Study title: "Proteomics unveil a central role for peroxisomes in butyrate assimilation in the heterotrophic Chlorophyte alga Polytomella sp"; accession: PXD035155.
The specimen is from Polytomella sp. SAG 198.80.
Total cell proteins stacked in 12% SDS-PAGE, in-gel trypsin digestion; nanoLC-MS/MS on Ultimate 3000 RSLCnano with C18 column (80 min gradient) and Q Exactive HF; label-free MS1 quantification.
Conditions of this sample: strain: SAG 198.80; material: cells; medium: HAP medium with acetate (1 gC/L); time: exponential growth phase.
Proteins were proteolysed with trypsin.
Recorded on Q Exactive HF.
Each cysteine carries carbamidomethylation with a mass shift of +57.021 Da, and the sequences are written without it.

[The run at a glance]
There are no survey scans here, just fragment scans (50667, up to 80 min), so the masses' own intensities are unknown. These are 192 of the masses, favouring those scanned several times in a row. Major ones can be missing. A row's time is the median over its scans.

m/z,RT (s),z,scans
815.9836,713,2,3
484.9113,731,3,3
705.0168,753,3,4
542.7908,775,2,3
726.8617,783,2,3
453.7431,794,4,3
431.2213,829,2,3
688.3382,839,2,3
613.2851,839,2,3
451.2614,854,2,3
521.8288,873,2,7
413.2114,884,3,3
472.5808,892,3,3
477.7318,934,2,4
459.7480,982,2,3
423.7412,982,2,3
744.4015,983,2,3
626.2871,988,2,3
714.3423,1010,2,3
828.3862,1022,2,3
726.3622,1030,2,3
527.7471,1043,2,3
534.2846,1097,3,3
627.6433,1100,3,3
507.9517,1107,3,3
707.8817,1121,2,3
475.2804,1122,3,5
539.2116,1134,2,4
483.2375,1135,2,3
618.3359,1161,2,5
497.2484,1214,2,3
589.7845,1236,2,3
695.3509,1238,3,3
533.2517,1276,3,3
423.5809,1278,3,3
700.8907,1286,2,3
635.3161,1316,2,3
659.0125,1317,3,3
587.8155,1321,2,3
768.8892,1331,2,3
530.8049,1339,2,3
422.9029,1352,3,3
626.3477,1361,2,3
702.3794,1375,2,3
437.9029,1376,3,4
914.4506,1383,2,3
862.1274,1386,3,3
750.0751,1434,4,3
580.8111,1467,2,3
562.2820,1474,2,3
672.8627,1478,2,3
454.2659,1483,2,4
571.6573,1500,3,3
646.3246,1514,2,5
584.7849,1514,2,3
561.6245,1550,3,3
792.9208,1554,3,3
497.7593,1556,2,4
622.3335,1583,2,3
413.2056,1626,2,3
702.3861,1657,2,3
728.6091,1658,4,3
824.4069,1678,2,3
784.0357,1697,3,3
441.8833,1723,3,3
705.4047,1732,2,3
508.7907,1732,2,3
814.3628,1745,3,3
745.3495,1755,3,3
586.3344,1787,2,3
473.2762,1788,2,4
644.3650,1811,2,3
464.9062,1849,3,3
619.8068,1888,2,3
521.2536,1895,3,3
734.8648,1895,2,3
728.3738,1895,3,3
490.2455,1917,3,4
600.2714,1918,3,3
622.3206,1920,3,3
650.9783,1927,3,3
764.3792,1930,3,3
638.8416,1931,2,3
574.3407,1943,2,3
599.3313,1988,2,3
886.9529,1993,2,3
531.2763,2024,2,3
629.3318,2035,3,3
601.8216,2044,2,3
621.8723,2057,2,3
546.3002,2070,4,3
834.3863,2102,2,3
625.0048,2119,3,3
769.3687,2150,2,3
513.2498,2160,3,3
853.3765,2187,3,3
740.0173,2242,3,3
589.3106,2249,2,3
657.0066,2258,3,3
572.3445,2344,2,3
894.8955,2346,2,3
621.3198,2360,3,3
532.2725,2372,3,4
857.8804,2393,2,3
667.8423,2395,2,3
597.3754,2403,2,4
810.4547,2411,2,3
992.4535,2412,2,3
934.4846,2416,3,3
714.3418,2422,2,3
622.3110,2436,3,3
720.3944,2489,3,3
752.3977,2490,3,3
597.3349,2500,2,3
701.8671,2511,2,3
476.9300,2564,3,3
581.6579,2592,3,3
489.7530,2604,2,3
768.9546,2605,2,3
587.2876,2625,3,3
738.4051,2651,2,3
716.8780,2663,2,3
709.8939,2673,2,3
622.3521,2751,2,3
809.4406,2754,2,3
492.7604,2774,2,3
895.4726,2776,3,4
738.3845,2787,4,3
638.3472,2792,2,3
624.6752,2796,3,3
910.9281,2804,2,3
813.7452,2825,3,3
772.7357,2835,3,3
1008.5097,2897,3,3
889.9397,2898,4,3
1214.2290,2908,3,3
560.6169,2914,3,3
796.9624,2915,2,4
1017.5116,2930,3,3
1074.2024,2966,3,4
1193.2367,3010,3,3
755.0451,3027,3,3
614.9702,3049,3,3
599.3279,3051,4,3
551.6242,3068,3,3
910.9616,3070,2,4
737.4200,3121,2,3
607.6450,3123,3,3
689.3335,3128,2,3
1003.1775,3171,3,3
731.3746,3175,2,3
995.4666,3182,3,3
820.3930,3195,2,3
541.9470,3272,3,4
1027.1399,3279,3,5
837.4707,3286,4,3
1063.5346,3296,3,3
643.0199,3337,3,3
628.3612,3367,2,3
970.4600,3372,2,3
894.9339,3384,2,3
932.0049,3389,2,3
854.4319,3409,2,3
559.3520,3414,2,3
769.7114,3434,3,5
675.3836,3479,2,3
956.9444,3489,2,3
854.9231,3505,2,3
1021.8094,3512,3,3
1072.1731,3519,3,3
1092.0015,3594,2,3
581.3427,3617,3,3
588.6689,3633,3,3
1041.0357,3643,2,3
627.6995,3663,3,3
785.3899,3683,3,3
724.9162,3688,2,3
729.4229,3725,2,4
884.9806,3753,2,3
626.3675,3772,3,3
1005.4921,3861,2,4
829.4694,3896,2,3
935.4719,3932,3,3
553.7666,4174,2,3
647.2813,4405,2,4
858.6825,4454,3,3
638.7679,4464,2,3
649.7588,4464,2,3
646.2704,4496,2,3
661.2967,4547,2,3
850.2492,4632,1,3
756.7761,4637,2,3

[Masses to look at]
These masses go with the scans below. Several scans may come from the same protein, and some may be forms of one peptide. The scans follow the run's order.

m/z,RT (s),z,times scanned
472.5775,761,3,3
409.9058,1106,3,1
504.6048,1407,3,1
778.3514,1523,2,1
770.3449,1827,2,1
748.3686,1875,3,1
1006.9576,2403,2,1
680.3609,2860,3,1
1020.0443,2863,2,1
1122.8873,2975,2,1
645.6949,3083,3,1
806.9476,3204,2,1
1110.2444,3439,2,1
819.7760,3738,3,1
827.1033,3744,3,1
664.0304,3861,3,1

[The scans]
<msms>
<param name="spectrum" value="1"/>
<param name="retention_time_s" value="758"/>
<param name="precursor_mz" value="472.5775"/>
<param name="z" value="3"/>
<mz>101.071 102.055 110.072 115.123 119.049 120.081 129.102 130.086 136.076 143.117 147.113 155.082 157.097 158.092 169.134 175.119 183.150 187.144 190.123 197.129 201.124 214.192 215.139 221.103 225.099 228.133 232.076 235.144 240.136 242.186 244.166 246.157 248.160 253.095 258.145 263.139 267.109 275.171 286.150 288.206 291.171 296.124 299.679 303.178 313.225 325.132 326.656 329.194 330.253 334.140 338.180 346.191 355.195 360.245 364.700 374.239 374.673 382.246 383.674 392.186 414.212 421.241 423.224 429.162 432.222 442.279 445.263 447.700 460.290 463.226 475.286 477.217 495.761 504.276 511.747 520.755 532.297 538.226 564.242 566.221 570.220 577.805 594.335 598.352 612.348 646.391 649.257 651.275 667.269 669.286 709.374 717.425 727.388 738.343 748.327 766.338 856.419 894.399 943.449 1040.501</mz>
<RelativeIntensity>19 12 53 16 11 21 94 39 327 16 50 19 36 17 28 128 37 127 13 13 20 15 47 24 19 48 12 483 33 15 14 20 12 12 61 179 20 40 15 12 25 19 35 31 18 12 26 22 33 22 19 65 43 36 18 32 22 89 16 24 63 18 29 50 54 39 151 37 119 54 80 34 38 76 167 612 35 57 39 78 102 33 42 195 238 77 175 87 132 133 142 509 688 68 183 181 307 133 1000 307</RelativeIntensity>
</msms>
Assigned peaks: {"y1": 147.113, "y2": 275.171, "y3": 374.239, "y4": 475.286, "y5": 612.348, "y7": 856.419, "y8": 943.449, "y9": 1040.501, "y9++": 520.755, "b2": 263.139, "y1-H2O": 129.102, "y1-NH3": 130.086, "y2-NH3": 258.145, "y5-H2O": 594.335, "y8-H2O++": 463.226, "y9-H2O++": 511.747, "a2": 235.144, "internal TV": 201.124, "internal DH-CO": 225.099, "internal VQ": 228.133, "internal DH": 253.095, "internal HTV": 338.180, "internal PSED": 429.162, "internal PSEDH": 566.221, "internal PSEDHT": 667.269, "immonium Q": 101.071, "immonium E": 102.055, "immonium H": 110.072, "immonium Y": 136.076}
Proposed sequence: YVLPSEDHTVQK
Chance of being right: 0.99

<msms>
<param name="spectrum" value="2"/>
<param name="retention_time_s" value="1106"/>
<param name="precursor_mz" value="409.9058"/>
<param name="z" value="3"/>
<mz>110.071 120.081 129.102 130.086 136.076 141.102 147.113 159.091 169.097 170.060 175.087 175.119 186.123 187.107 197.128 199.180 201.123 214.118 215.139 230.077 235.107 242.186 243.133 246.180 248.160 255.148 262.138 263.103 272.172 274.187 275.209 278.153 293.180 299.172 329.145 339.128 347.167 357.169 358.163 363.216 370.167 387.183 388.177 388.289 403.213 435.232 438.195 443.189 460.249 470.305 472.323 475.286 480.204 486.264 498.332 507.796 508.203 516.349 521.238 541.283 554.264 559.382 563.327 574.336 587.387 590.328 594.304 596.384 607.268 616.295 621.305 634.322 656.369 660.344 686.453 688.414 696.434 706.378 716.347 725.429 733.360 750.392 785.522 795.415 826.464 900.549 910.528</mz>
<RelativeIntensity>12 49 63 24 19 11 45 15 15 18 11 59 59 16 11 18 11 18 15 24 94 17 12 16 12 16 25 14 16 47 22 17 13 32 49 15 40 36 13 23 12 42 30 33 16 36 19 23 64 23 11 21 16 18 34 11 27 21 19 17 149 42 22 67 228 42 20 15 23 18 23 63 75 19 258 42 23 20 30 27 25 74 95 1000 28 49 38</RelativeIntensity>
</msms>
Assigned peaks: {"y1": 147.113, "y2": 275.209, "y3": 388.289, "y4": 516.349, "y5": 587.387, "y6": 686.453, "y7": 785.522, "y8": 900.549, "y9++": 507.796, "b2": 214.118, "b4": 443.189, "y1-H2O": 129.102, "y1-NH3": 130.086, "a2": 186.123, "internal VAQ": 299.172, "internal VND": 329.145}
Proposed sequence: NVNDVVAQLKK
Chance of being right: 0.99

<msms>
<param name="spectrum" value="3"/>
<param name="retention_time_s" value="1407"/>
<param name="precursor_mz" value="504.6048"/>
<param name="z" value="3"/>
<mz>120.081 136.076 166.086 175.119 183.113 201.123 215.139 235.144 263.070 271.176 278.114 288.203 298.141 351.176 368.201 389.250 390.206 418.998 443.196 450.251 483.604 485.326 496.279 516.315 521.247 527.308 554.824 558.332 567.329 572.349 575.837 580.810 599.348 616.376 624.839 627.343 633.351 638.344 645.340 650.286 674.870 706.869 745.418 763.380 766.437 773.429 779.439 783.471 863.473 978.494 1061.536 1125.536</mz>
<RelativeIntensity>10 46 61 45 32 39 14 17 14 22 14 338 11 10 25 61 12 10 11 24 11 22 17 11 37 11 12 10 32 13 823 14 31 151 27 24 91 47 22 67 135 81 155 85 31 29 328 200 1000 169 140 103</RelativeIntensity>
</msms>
Assigned peaks: {"y1": 175.119, "y2": 288.203, "y4": 516.315, "y7": 783.471, "y9++": 527.308, "y10++": 575.837, "y11++": 633.351, "y12++": 706.869, "y2-NH3": 271.176, "y10-NH3++": 567.329, "y11-NH3++": 624.839, "y12-CH4SO++": 674.870, "b2-CH4SO": 183.113, "b3-CH4SO": 298.141, "internal PNR": 368.201, "internal PGLLD": 496.279}
Proposed sequence: VM[+15.9949]DPNRPGLLDLR
Chance of being right: 0.99

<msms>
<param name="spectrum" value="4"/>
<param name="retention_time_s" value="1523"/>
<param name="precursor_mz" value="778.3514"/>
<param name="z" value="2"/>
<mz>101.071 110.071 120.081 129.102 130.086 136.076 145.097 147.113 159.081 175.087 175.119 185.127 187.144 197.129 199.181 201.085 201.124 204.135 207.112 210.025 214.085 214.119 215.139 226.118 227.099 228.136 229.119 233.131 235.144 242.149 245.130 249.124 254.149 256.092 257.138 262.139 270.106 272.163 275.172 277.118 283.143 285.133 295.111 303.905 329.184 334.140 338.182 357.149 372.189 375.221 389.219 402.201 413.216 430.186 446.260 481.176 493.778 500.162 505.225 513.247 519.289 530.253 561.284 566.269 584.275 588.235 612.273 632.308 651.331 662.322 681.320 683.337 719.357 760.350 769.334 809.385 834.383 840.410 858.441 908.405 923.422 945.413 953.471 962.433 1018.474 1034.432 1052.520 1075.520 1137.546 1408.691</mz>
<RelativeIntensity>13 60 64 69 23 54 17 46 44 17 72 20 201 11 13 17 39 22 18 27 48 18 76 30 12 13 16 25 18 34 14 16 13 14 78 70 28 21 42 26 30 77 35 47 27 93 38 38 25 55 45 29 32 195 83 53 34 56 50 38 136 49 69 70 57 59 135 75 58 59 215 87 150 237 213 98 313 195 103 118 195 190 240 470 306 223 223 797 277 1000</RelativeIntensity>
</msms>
Assigned peaks: {"y1": 147.113, "y2": 262.139, "y3": 375.221, "y4": 446.260, "y5": 561.284, "y7": 719.357, "y8": 834.383, "y9": 962.433, "y10": 1075.520, "b3": 334.140, "b4": 481.176, "y1-H2O": 129.102, "y1-NH3": 130.086, "y9-NH3": 945.413, "prec-H2O++": 769.334, "immonium Q": 101.071, "immonium F": 120.081}
Proposed sequence: GEFM[+15.9949]LQDSADAIDK
Chance of being right: 0.99

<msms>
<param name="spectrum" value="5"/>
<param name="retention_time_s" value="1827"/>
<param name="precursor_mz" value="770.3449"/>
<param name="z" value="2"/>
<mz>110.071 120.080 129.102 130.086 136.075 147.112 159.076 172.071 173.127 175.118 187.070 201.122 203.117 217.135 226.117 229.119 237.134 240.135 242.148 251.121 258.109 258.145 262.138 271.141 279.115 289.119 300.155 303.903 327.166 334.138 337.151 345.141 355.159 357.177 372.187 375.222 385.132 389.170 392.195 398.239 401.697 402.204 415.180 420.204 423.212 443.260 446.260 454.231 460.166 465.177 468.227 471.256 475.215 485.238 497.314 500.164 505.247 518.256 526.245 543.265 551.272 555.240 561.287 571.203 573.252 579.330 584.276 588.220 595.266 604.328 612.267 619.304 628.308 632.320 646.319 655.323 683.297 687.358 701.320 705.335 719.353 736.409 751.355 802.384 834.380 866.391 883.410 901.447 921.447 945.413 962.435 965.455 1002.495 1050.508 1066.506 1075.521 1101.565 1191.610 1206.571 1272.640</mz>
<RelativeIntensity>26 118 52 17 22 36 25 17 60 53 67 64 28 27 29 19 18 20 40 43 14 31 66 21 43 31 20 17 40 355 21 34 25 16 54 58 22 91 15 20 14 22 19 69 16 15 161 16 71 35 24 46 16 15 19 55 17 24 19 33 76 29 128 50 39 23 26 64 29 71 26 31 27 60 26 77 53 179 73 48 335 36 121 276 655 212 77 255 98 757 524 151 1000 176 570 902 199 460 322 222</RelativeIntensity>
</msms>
Compared with scan 4, the neutral mass is about 16.01 Da lighter. Recurring here: scan 4's y2, y3, y4, y5, y7, y8, y9 and y10.
Assigned peaks: {"y1": 147.112, "y2": 262.138, "y3": 375.222, "y4": 446.260, "y5": 561.287, "y6": 632.320, "y7": 719.353, "y8": 834.380, "y9": 962.435, "y10": 1075.521, "y11": 1206.571, "b2": 187.070, "b3": 334.138, "b4": 465.177, "y1-H2O": 129.102, "y1-NH3": 130.086, "y9-NH3": 945.413, "y11-NH3++": 595.266, "a2": 159.076, "internal ID-CO": 201.122, "internal ID": 229.119, "internal LQ": 242.148, "internal FM-CO": 251.121, "internal ADA": 258.109, "internal FM": 279.115, "internal DAI": 300.155, "internal SADA": 345.141, "internal LQD": 357.177, "internal FML": 392.195, "internal DAID": 415.180, "immonium F": 120.080}
Proposed sequence: GEFMLQDSADAIDK
Chance of being right: 0.99

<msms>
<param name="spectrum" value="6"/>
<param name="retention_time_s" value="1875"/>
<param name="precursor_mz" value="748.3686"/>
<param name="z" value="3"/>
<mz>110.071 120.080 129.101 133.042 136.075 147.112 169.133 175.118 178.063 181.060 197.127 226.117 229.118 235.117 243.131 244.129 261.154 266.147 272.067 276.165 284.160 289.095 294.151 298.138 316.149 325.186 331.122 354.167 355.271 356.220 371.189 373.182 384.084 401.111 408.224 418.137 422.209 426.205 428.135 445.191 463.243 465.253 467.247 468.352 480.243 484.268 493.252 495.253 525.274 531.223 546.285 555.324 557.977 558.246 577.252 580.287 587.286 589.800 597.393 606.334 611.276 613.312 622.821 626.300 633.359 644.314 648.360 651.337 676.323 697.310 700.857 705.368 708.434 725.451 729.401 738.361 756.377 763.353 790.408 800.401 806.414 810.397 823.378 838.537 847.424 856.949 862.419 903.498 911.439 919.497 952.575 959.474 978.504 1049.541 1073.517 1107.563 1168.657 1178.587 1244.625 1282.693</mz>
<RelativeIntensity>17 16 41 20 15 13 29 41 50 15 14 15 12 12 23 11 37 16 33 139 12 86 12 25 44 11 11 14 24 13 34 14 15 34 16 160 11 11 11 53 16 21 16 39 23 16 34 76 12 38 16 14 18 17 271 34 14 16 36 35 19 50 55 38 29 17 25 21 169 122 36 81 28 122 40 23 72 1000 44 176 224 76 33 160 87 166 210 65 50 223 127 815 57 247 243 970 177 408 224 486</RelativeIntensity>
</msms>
Assigned peaks: {"y1": 147.112, "y2": 261.154, "y3": 408.224, "y4": 495.253, "y6": 697.310, "y7": 810.397, "y10": 1107.563, "y11": 1244.625, "y11++": 622.821, "y13++": 700.857, "y15++": 800.401, "y16++": 856.949, "b2": 289.095, "b3": 418.137, "b4": 531.223, "b5": 644.314, "y1-H2O": 129.101, "y2-NH3": 244.129, "y14-NH3++": 756.377, "b2-NH3": 272.067, "b3-NH3": 401.111, "b5-H2O": 626.300, "a1": 133.042, "internal ISD-H2O": 298.138, "internal ISD": 316.149, "internal QEL": 371.189, "internal QGVH": 422.209, "internal PTVISD": 613.312, "immonium H": 110.071, "immonium F": 120.080}
Proposed sequence: CQELLAQGVHPTVISDSFNK
Chance of being right: 0.98

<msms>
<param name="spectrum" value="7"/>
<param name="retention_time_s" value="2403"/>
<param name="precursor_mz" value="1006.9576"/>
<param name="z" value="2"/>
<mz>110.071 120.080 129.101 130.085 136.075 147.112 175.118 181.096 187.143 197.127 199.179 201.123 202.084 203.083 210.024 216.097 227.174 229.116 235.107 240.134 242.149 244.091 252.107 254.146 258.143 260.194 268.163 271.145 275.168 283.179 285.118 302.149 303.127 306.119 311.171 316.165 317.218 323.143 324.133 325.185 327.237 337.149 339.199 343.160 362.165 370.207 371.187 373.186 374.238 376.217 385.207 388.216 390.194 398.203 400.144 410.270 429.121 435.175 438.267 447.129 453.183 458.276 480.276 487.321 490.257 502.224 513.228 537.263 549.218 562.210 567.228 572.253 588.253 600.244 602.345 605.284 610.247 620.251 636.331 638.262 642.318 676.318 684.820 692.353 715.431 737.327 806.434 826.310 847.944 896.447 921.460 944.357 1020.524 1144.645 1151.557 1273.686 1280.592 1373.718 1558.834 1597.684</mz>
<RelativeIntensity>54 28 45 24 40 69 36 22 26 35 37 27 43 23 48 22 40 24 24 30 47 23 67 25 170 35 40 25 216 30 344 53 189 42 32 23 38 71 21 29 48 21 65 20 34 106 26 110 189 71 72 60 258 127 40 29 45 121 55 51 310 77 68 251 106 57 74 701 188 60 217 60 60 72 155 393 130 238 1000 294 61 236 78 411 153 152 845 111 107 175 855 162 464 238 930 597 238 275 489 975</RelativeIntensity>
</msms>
Assigned peaks: {"y1": 147.112, "y2": 275.168, "y3": 390.194, "y4": 537.263, "y5": 636.331, "y7": 806.434, "y8": 921.460, "y9": 1020.524, "y10": 1151.557, "y11": 1280.592, "y14": 1597.684, "b3": 202.084, "b4": 303.127, "y1-H2O": 129.101, "y1-NH3": 130.085, "y2-NH3": 258.143, "b4-H2O": 285.118, "b5-H2O": 398.203, "b6-H2O": 513.228, "internal ID-CO": 201.123, "internal GGT": 216.097, "internal ID": 229.116, "internal DQ": 244.091, "internal VFD": 362.165, "internal VDGI": 385.207, "internal DDSE": 447.129, "immonium F": 120.080}
Proposed sequence: SGGTIDDSEMVDGIVFDQK
Chance of being right: 0.99

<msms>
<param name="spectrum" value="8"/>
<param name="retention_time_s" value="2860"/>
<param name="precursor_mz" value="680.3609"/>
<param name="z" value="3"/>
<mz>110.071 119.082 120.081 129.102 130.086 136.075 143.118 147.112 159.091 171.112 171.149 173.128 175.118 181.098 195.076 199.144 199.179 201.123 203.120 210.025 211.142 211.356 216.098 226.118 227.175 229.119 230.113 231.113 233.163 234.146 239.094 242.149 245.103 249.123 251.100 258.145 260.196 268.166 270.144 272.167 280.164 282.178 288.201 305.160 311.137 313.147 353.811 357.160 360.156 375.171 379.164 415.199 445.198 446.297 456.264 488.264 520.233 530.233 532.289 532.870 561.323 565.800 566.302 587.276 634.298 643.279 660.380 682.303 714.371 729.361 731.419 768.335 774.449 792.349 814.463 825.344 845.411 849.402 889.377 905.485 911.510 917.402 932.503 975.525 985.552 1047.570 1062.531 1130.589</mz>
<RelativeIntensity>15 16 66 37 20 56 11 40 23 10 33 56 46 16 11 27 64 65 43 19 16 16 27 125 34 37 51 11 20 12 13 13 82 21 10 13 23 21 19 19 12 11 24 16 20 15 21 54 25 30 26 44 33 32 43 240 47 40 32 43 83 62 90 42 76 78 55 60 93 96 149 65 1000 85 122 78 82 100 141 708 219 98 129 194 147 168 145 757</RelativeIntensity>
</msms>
Assigned peaks: {"y1": 147.112, "y2": 260.196, "y4": 446.297, "y5": 561.323, "y6": 660.380, "y7": 731.419, "y9": 975.525, "y9++": 488.264, "y10": 1062.531, "b2": 199.144, "y1-H2O": 129.102, "y1-NH3": 130.086, "y8-CH4SO": 814.463, "y9-CH4SO++": 456.264, "b3-H2O": 268.166, "a2": 171.149, "immonium Y": 136.075}
Proposed sequence: VVSQYSSLLSPM[+15.9949]AVDSVLK
Chance of being right: 0.99

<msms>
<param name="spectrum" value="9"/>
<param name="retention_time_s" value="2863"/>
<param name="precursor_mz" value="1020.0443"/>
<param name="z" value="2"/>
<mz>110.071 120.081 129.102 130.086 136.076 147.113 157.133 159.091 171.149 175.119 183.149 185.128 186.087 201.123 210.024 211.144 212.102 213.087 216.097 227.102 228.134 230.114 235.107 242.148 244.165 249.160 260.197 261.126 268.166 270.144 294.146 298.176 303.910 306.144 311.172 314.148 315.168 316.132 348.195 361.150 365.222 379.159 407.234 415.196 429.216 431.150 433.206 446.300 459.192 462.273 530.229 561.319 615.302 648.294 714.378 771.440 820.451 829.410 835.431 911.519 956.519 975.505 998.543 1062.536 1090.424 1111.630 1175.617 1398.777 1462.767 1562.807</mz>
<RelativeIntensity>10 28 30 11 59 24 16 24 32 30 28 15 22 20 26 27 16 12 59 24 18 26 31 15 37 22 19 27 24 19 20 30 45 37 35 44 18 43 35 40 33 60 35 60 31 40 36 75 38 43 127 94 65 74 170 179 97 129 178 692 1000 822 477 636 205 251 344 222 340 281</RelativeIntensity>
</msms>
Same neutral mass as scan 8, at another charge and at about the same time. The peaks in common include that scan's y1, y2, y4, y5, y9 and y10.
Assigned peaks: {"y1": 147.113, "y2": 260.197, "y4": 446.300, "y5": 561.319, "y9": 975.505, "y10": 1062.536, "y11": 1175.617, "y14": 1462.767, "y1-H2O": 129.102, "y1-NH3": 130.086, "y10-CH4SO": 998.543, "y11-CH4SO": 1111.630, "y14-CH4SO": 1398.777, "b3-H2O": 268.166, "a2": 171.149, "internal PM[+15.9949]A": 316.132, "internal SQY-H2O": 361.150, "internal SQY": 379.159, "internal PM[+15.9949]AV": 415.196, "immonium Y": 136.076}
Proposed sequence: VVSQYSSLLSPM[+15.9949]AVDSVLK
Chance of being right: 0.90

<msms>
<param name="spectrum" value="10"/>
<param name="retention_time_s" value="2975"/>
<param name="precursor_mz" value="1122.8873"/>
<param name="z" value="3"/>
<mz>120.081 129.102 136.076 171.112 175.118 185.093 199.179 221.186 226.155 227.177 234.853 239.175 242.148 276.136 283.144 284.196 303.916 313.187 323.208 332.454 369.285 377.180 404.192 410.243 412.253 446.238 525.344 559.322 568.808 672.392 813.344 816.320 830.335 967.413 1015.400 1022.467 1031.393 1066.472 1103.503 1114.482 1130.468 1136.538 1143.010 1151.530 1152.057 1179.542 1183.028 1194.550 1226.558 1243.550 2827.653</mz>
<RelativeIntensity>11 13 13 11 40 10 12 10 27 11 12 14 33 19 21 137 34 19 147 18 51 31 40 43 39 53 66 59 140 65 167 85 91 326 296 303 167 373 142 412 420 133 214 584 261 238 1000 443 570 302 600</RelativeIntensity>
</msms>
Assigned peaks: {"y1": 175.118, "y8": 1031.393, "y9": 1130.468, "y10": 1243.550, "y20++": 1183.028, "y21++": 1226.558, "b2": 171.112, "b3": 284.196, "b5": 525.344, "b6": 672.392, "y9-CH4SO": 1066.472, "y21-CH4SO++": 1194.550, "internal PPK": 323.208, "internal QFQ": 404.192, "internal GLIQ": 412.253, "immonium F": 120.081, "immonium Y": 136.076}
Proposed sequence: IGLIQFQISPPKPDMENNVIVSDYTQM[+15.9949]DR with an M+2 precursor
Chance of being right: 0.60
Lower-ranked matches: IGLIQFQISPPKPDM[+15.9949]ENNVIVSDYTQMDR with an M+2 precursor, 0.25

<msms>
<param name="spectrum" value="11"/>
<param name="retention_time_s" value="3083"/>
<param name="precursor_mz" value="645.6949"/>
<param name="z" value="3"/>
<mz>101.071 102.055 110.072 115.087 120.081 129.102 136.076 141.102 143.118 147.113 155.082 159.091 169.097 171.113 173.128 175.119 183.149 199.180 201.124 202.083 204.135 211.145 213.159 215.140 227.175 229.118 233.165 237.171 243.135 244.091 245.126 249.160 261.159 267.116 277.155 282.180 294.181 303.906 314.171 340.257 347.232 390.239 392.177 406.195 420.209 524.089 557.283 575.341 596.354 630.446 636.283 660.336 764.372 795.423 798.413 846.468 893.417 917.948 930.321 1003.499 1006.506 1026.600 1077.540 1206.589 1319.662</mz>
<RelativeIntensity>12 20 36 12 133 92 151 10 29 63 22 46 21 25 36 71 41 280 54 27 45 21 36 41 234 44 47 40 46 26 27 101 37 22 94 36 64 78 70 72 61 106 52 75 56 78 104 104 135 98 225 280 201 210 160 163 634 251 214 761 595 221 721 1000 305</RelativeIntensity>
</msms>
Assigned peaks: {"y1": 147.113, "y2": 204.135, "y4": 420.209, "y6": 636.283, "y7": 764.372, "y8": 893.417, "y9": 1006.506, "y10": 1077.540, "y11": 1206.589, "y12": 1319.662, "y12++": 660.336, "y14++": 798.413, "b2": 227.175, "b3": 340.257, "y1-H2O": 129.102, "a2": 199.180, "internal LE-CO": 215.140, "internal LE": 243.135, "internal LY-CO": 249.160, "internal LY": 277.155, "internal LEA": 314.171, "internal LLY": 390.239, "internal YLE": 406.195, "immonium E": 102.055, "immonium Y": 136.076}
Proposed sequence: LLLLYLEAIEKTDSEGK
Chance of being right: 0.99

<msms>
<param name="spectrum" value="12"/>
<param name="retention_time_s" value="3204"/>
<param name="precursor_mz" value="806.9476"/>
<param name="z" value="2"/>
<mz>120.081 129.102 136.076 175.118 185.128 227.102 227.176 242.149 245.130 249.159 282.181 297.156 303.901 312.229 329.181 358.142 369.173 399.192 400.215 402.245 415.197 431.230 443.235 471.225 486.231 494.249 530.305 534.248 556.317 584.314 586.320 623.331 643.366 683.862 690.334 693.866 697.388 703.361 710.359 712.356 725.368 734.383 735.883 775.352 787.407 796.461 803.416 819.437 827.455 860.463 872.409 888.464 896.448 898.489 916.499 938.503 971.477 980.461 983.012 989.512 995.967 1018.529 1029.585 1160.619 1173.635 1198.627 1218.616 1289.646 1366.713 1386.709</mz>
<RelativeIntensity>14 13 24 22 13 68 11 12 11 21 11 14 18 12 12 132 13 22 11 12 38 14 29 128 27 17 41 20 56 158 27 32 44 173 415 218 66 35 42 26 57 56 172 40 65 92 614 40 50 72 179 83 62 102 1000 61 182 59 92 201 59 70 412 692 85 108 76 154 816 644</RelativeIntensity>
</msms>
Assigned peaks: {"y1": 175.118, "y3": 402.245, "y4": 530.305, "y5": 690.334, "y6": 803.416, "y7": 916.499, "y8": 1029.585, "y9": 1160.619, "y10": 1289.646, "y11": 1386.709, "y11++": 693.866, "b2": 227.176, "b5": 584.314, "b6": 697.388, "a5": 556.317, "internal PE": 227.102, "internal MI": 245.130, "internal PEM": 358.142, "internal LPEM": 471.225}
Proposed sequence: LLPEMILICQNLR
Chance of being right: 0.99

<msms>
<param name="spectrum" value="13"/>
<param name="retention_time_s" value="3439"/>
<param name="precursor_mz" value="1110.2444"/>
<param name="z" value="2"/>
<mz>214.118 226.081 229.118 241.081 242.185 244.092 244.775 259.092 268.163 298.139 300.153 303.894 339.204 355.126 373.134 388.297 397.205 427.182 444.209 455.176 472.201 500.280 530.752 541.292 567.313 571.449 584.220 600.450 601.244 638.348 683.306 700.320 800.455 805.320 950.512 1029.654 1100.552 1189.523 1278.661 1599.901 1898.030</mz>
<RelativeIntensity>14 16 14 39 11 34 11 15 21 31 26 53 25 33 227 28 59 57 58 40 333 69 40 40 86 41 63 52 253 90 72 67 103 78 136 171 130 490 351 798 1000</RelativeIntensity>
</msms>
Assigned peaks: no assignments
Proposed sequence: no confident match

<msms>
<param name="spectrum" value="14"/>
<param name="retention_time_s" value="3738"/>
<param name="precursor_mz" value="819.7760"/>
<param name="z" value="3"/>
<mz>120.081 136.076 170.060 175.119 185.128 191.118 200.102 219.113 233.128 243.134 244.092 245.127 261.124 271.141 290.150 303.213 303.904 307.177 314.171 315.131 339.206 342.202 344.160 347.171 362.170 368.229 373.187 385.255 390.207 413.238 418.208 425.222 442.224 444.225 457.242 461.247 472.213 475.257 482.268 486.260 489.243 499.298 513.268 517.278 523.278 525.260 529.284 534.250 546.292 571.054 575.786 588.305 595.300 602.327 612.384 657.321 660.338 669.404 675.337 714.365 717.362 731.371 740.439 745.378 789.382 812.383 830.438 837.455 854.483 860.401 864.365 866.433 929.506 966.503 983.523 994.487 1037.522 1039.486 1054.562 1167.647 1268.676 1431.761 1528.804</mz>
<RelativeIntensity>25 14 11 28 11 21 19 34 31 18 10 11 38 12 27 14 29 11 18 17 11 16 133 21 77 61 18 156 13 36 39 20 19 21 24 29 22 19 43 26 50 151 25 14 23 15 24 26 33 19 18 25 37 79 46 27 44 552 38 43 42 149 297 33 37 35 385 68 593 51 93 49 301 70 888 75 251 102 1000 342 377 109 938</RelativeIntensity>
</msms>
Assigned peaks: {"y1": 175.119, "y3": 385.255, "y4": 499.298, "y5": 612.384, "y6": 669.404, "y7": 740.439, "y8": 854.483, "y9": 983.523, "y10": 1054.562, "y11": 1167.647, "y13": 1431.761, "y14": 1528.804, "b2": 219.113, "b3": 290.150, "b4": 418.208, "b5": 489.243, "b6": 602.327, "b7": 731.371, "b8": 830.438, "b9": 929.506, "y3-NH3": 368.229, "y4-NH3": 482.268, "y8-NH3": 837.455, "y9-NH3": 966.503, "b5-NH3": 472.213, "a2": 191.118, "a5": 461.247, "internal AL": 185.128, "internal AQ": 200.102, "internal PY-CO": 233.128, "internal LE": 243.134, "internal EN": 244.092, "internal PY": 261.124, "internal AQA": 271.141, "internal ALE": 314.171, "internal AEN": 315.131, "internal LEV": 342.202, "internal PYT-H2O": 344.160, "internal FAQ": 347.171, "internal PYT": 362.170, "internal ALEV": 413.238, "internal PYTL": 475.257, "internal PYTLA": 546.292, "internal PYTLAE": 675.337, "immonium F": 120.081, "immonium Y": 136.076}
Proposed sequence: AFAQALEVVPYTLAENAGLNPIR
Chance of being right: 0.99

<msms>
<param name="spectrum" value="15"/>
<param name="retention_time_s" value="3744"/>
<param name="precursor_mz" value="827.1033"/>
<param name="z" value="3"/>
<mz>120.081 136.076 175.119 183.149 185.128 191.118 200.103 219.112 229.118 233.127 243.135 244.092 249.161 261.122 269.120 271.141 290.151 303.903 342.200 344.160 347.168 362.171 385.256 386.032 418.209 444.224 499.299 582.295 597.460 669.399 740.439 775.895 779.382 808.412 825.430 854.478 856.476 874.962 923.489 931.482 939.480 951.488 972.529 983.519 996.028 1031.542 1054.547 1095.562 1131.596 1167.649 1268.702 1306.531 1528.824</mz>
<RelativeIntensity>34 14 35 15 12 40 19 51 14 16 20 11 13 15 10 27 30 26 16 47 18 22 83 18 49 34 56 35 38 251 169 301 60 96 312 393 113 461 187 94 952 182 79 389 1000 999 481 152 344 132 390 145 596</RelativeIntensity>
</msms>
Assigned peaks: no assignments
Proposed sequence: not identified

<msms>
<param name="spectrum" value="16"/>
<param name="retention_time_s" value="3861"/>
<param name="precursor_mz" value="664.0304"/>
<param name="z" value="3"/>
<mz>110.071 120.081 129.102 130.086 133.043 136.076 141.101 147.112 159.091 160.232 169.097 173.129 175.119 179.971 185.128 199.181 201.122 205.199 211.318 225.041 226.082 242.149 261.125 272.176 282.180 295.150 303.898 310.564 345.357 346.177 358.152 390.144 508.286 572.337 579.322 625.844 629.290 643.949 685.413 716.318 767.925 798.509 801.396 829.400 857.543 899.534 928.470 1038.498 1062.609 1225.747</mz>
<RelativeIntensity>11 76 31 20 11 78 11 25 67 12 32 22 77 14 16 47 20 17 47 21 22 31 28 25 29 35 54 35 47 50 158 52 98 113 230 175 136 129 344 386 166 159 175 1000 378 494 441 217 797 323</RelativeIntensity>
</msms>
Assigned peaks: {"y1": 175.119, "y4": 572.337, "y5": 685.413, "y6": 798.509, "y7": 899.534, "y8": 1062.609, "b5": 629.290, "b6": 716.318, "b7": 829.400, "b8": 928.470, "y2-NH3": 295.150, "internal SL-CO": 173.129, "internal SL": 201.122, "immonium H": 110.071, "immonium F": 120.081, "immonium Y": 136.076}
Proposed sequence: RDDLESLVYTLIFLHR
Chance of being right: 0.99

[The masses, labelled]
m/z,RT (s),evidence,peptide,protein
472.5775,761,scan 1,YVLPSEDHTVQK,Clathrin/coatomer adaptor adaptin-like N-terminal domain-containing protein (A0A7S0VJ97)
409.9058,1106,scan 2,NVNDVVAQLKK,Clathrin/coatomer adaptor adaptin-like N-terminal domain-containing protein (A0A7S0VJ97)
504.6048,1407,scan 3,VM[+15.9949]DPNRPGLLDLR,T-complex protein 1 subunit delta (A0A7S0VJK2)
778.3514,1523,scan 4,GEFM[+15.9949]LQDSADAIDK,Clathrin/coatomer adaptor adaptin-like N-terminal domain-containing protein (A0A7S0VJ97)
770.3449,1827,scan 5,GEFMLQDSADAIDK,Clathrin/coatomer adaptor adaptin-like N-terminal domain-containing protein (A0A7S0VJ97)
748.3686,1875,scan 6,CQELLAQGVHPTVISDSFNK,T-complex protein 1 subunit delta (A0A7S0VJK2)
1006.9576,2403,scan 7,SGGTIDDSEMVDGIVFDQK,T-complex protein 1 subunit delta (A0A7S0VJK2)
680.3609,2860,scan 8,VVSQYSSLLSPM[+15.9949]AVDSVLK,T-complex protein 1 subunit delta (A0A7S0VJK2)
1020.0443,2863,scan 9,VVSQYSSLLSPM[+15.9949]AVDSVLK,T-complex protein 1 subunit delta (A0A7S0VJK2)
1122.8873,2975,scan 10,IGLIQFQISPPKPDMENNVIVSDYTQM[+15.9949]DR with an M+2 precursor (site uncertain),T-complex protein 1 subunit delta (A0A7S0VJK2)
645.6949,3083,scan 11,LLLLYLEAIEKTDSEGK,Clathrin/coatomer adaptor adaptin-like N-terminal domain-containing protein (A0A7S0VJ97)
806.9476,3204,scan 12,LLPEMILICQNLR,Clathrin/coatomer adaptor adaptin-like N-terminal domain-containing protein (A0A7S0VJ97)
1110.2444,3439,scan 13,unknown,-
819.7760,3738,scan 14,AFAQALEVVPYTLAENAGLNPIR,T-complex protein 1 subunit delta (A0A7S0VJK2)
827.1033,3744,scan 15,unknown,-
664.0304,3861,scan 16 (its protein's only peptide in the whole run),RDDLESLVYTLIFLHR,non-specific serine/threonine protein kinase (A0A7S0YK24) (rests on one peptide)

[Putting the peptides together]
- Scans 1, 2, 4, 5, 11 and 12: 5 peptides of Clathrin/coatomer adaptor adaptin-like N-terminal domain-containing protein (PPAR00522_LOCUS16771, A0A7S0VJ97, Polytomella parva). These scans cover residues 63-104, 166-179 and 353-363 of its 501 residues.
- Scans 3, 6, 7, 8, 9, 10 and 14: 6 peptides of T-complex protein 1 subunit delta (PPAR00522_LOCUS16894, A0A7S0VJK2, Polytomella parva). These scans cover residues 107-126, 162-193, 201-219, 235-263 and 441-463 of its 527 residues.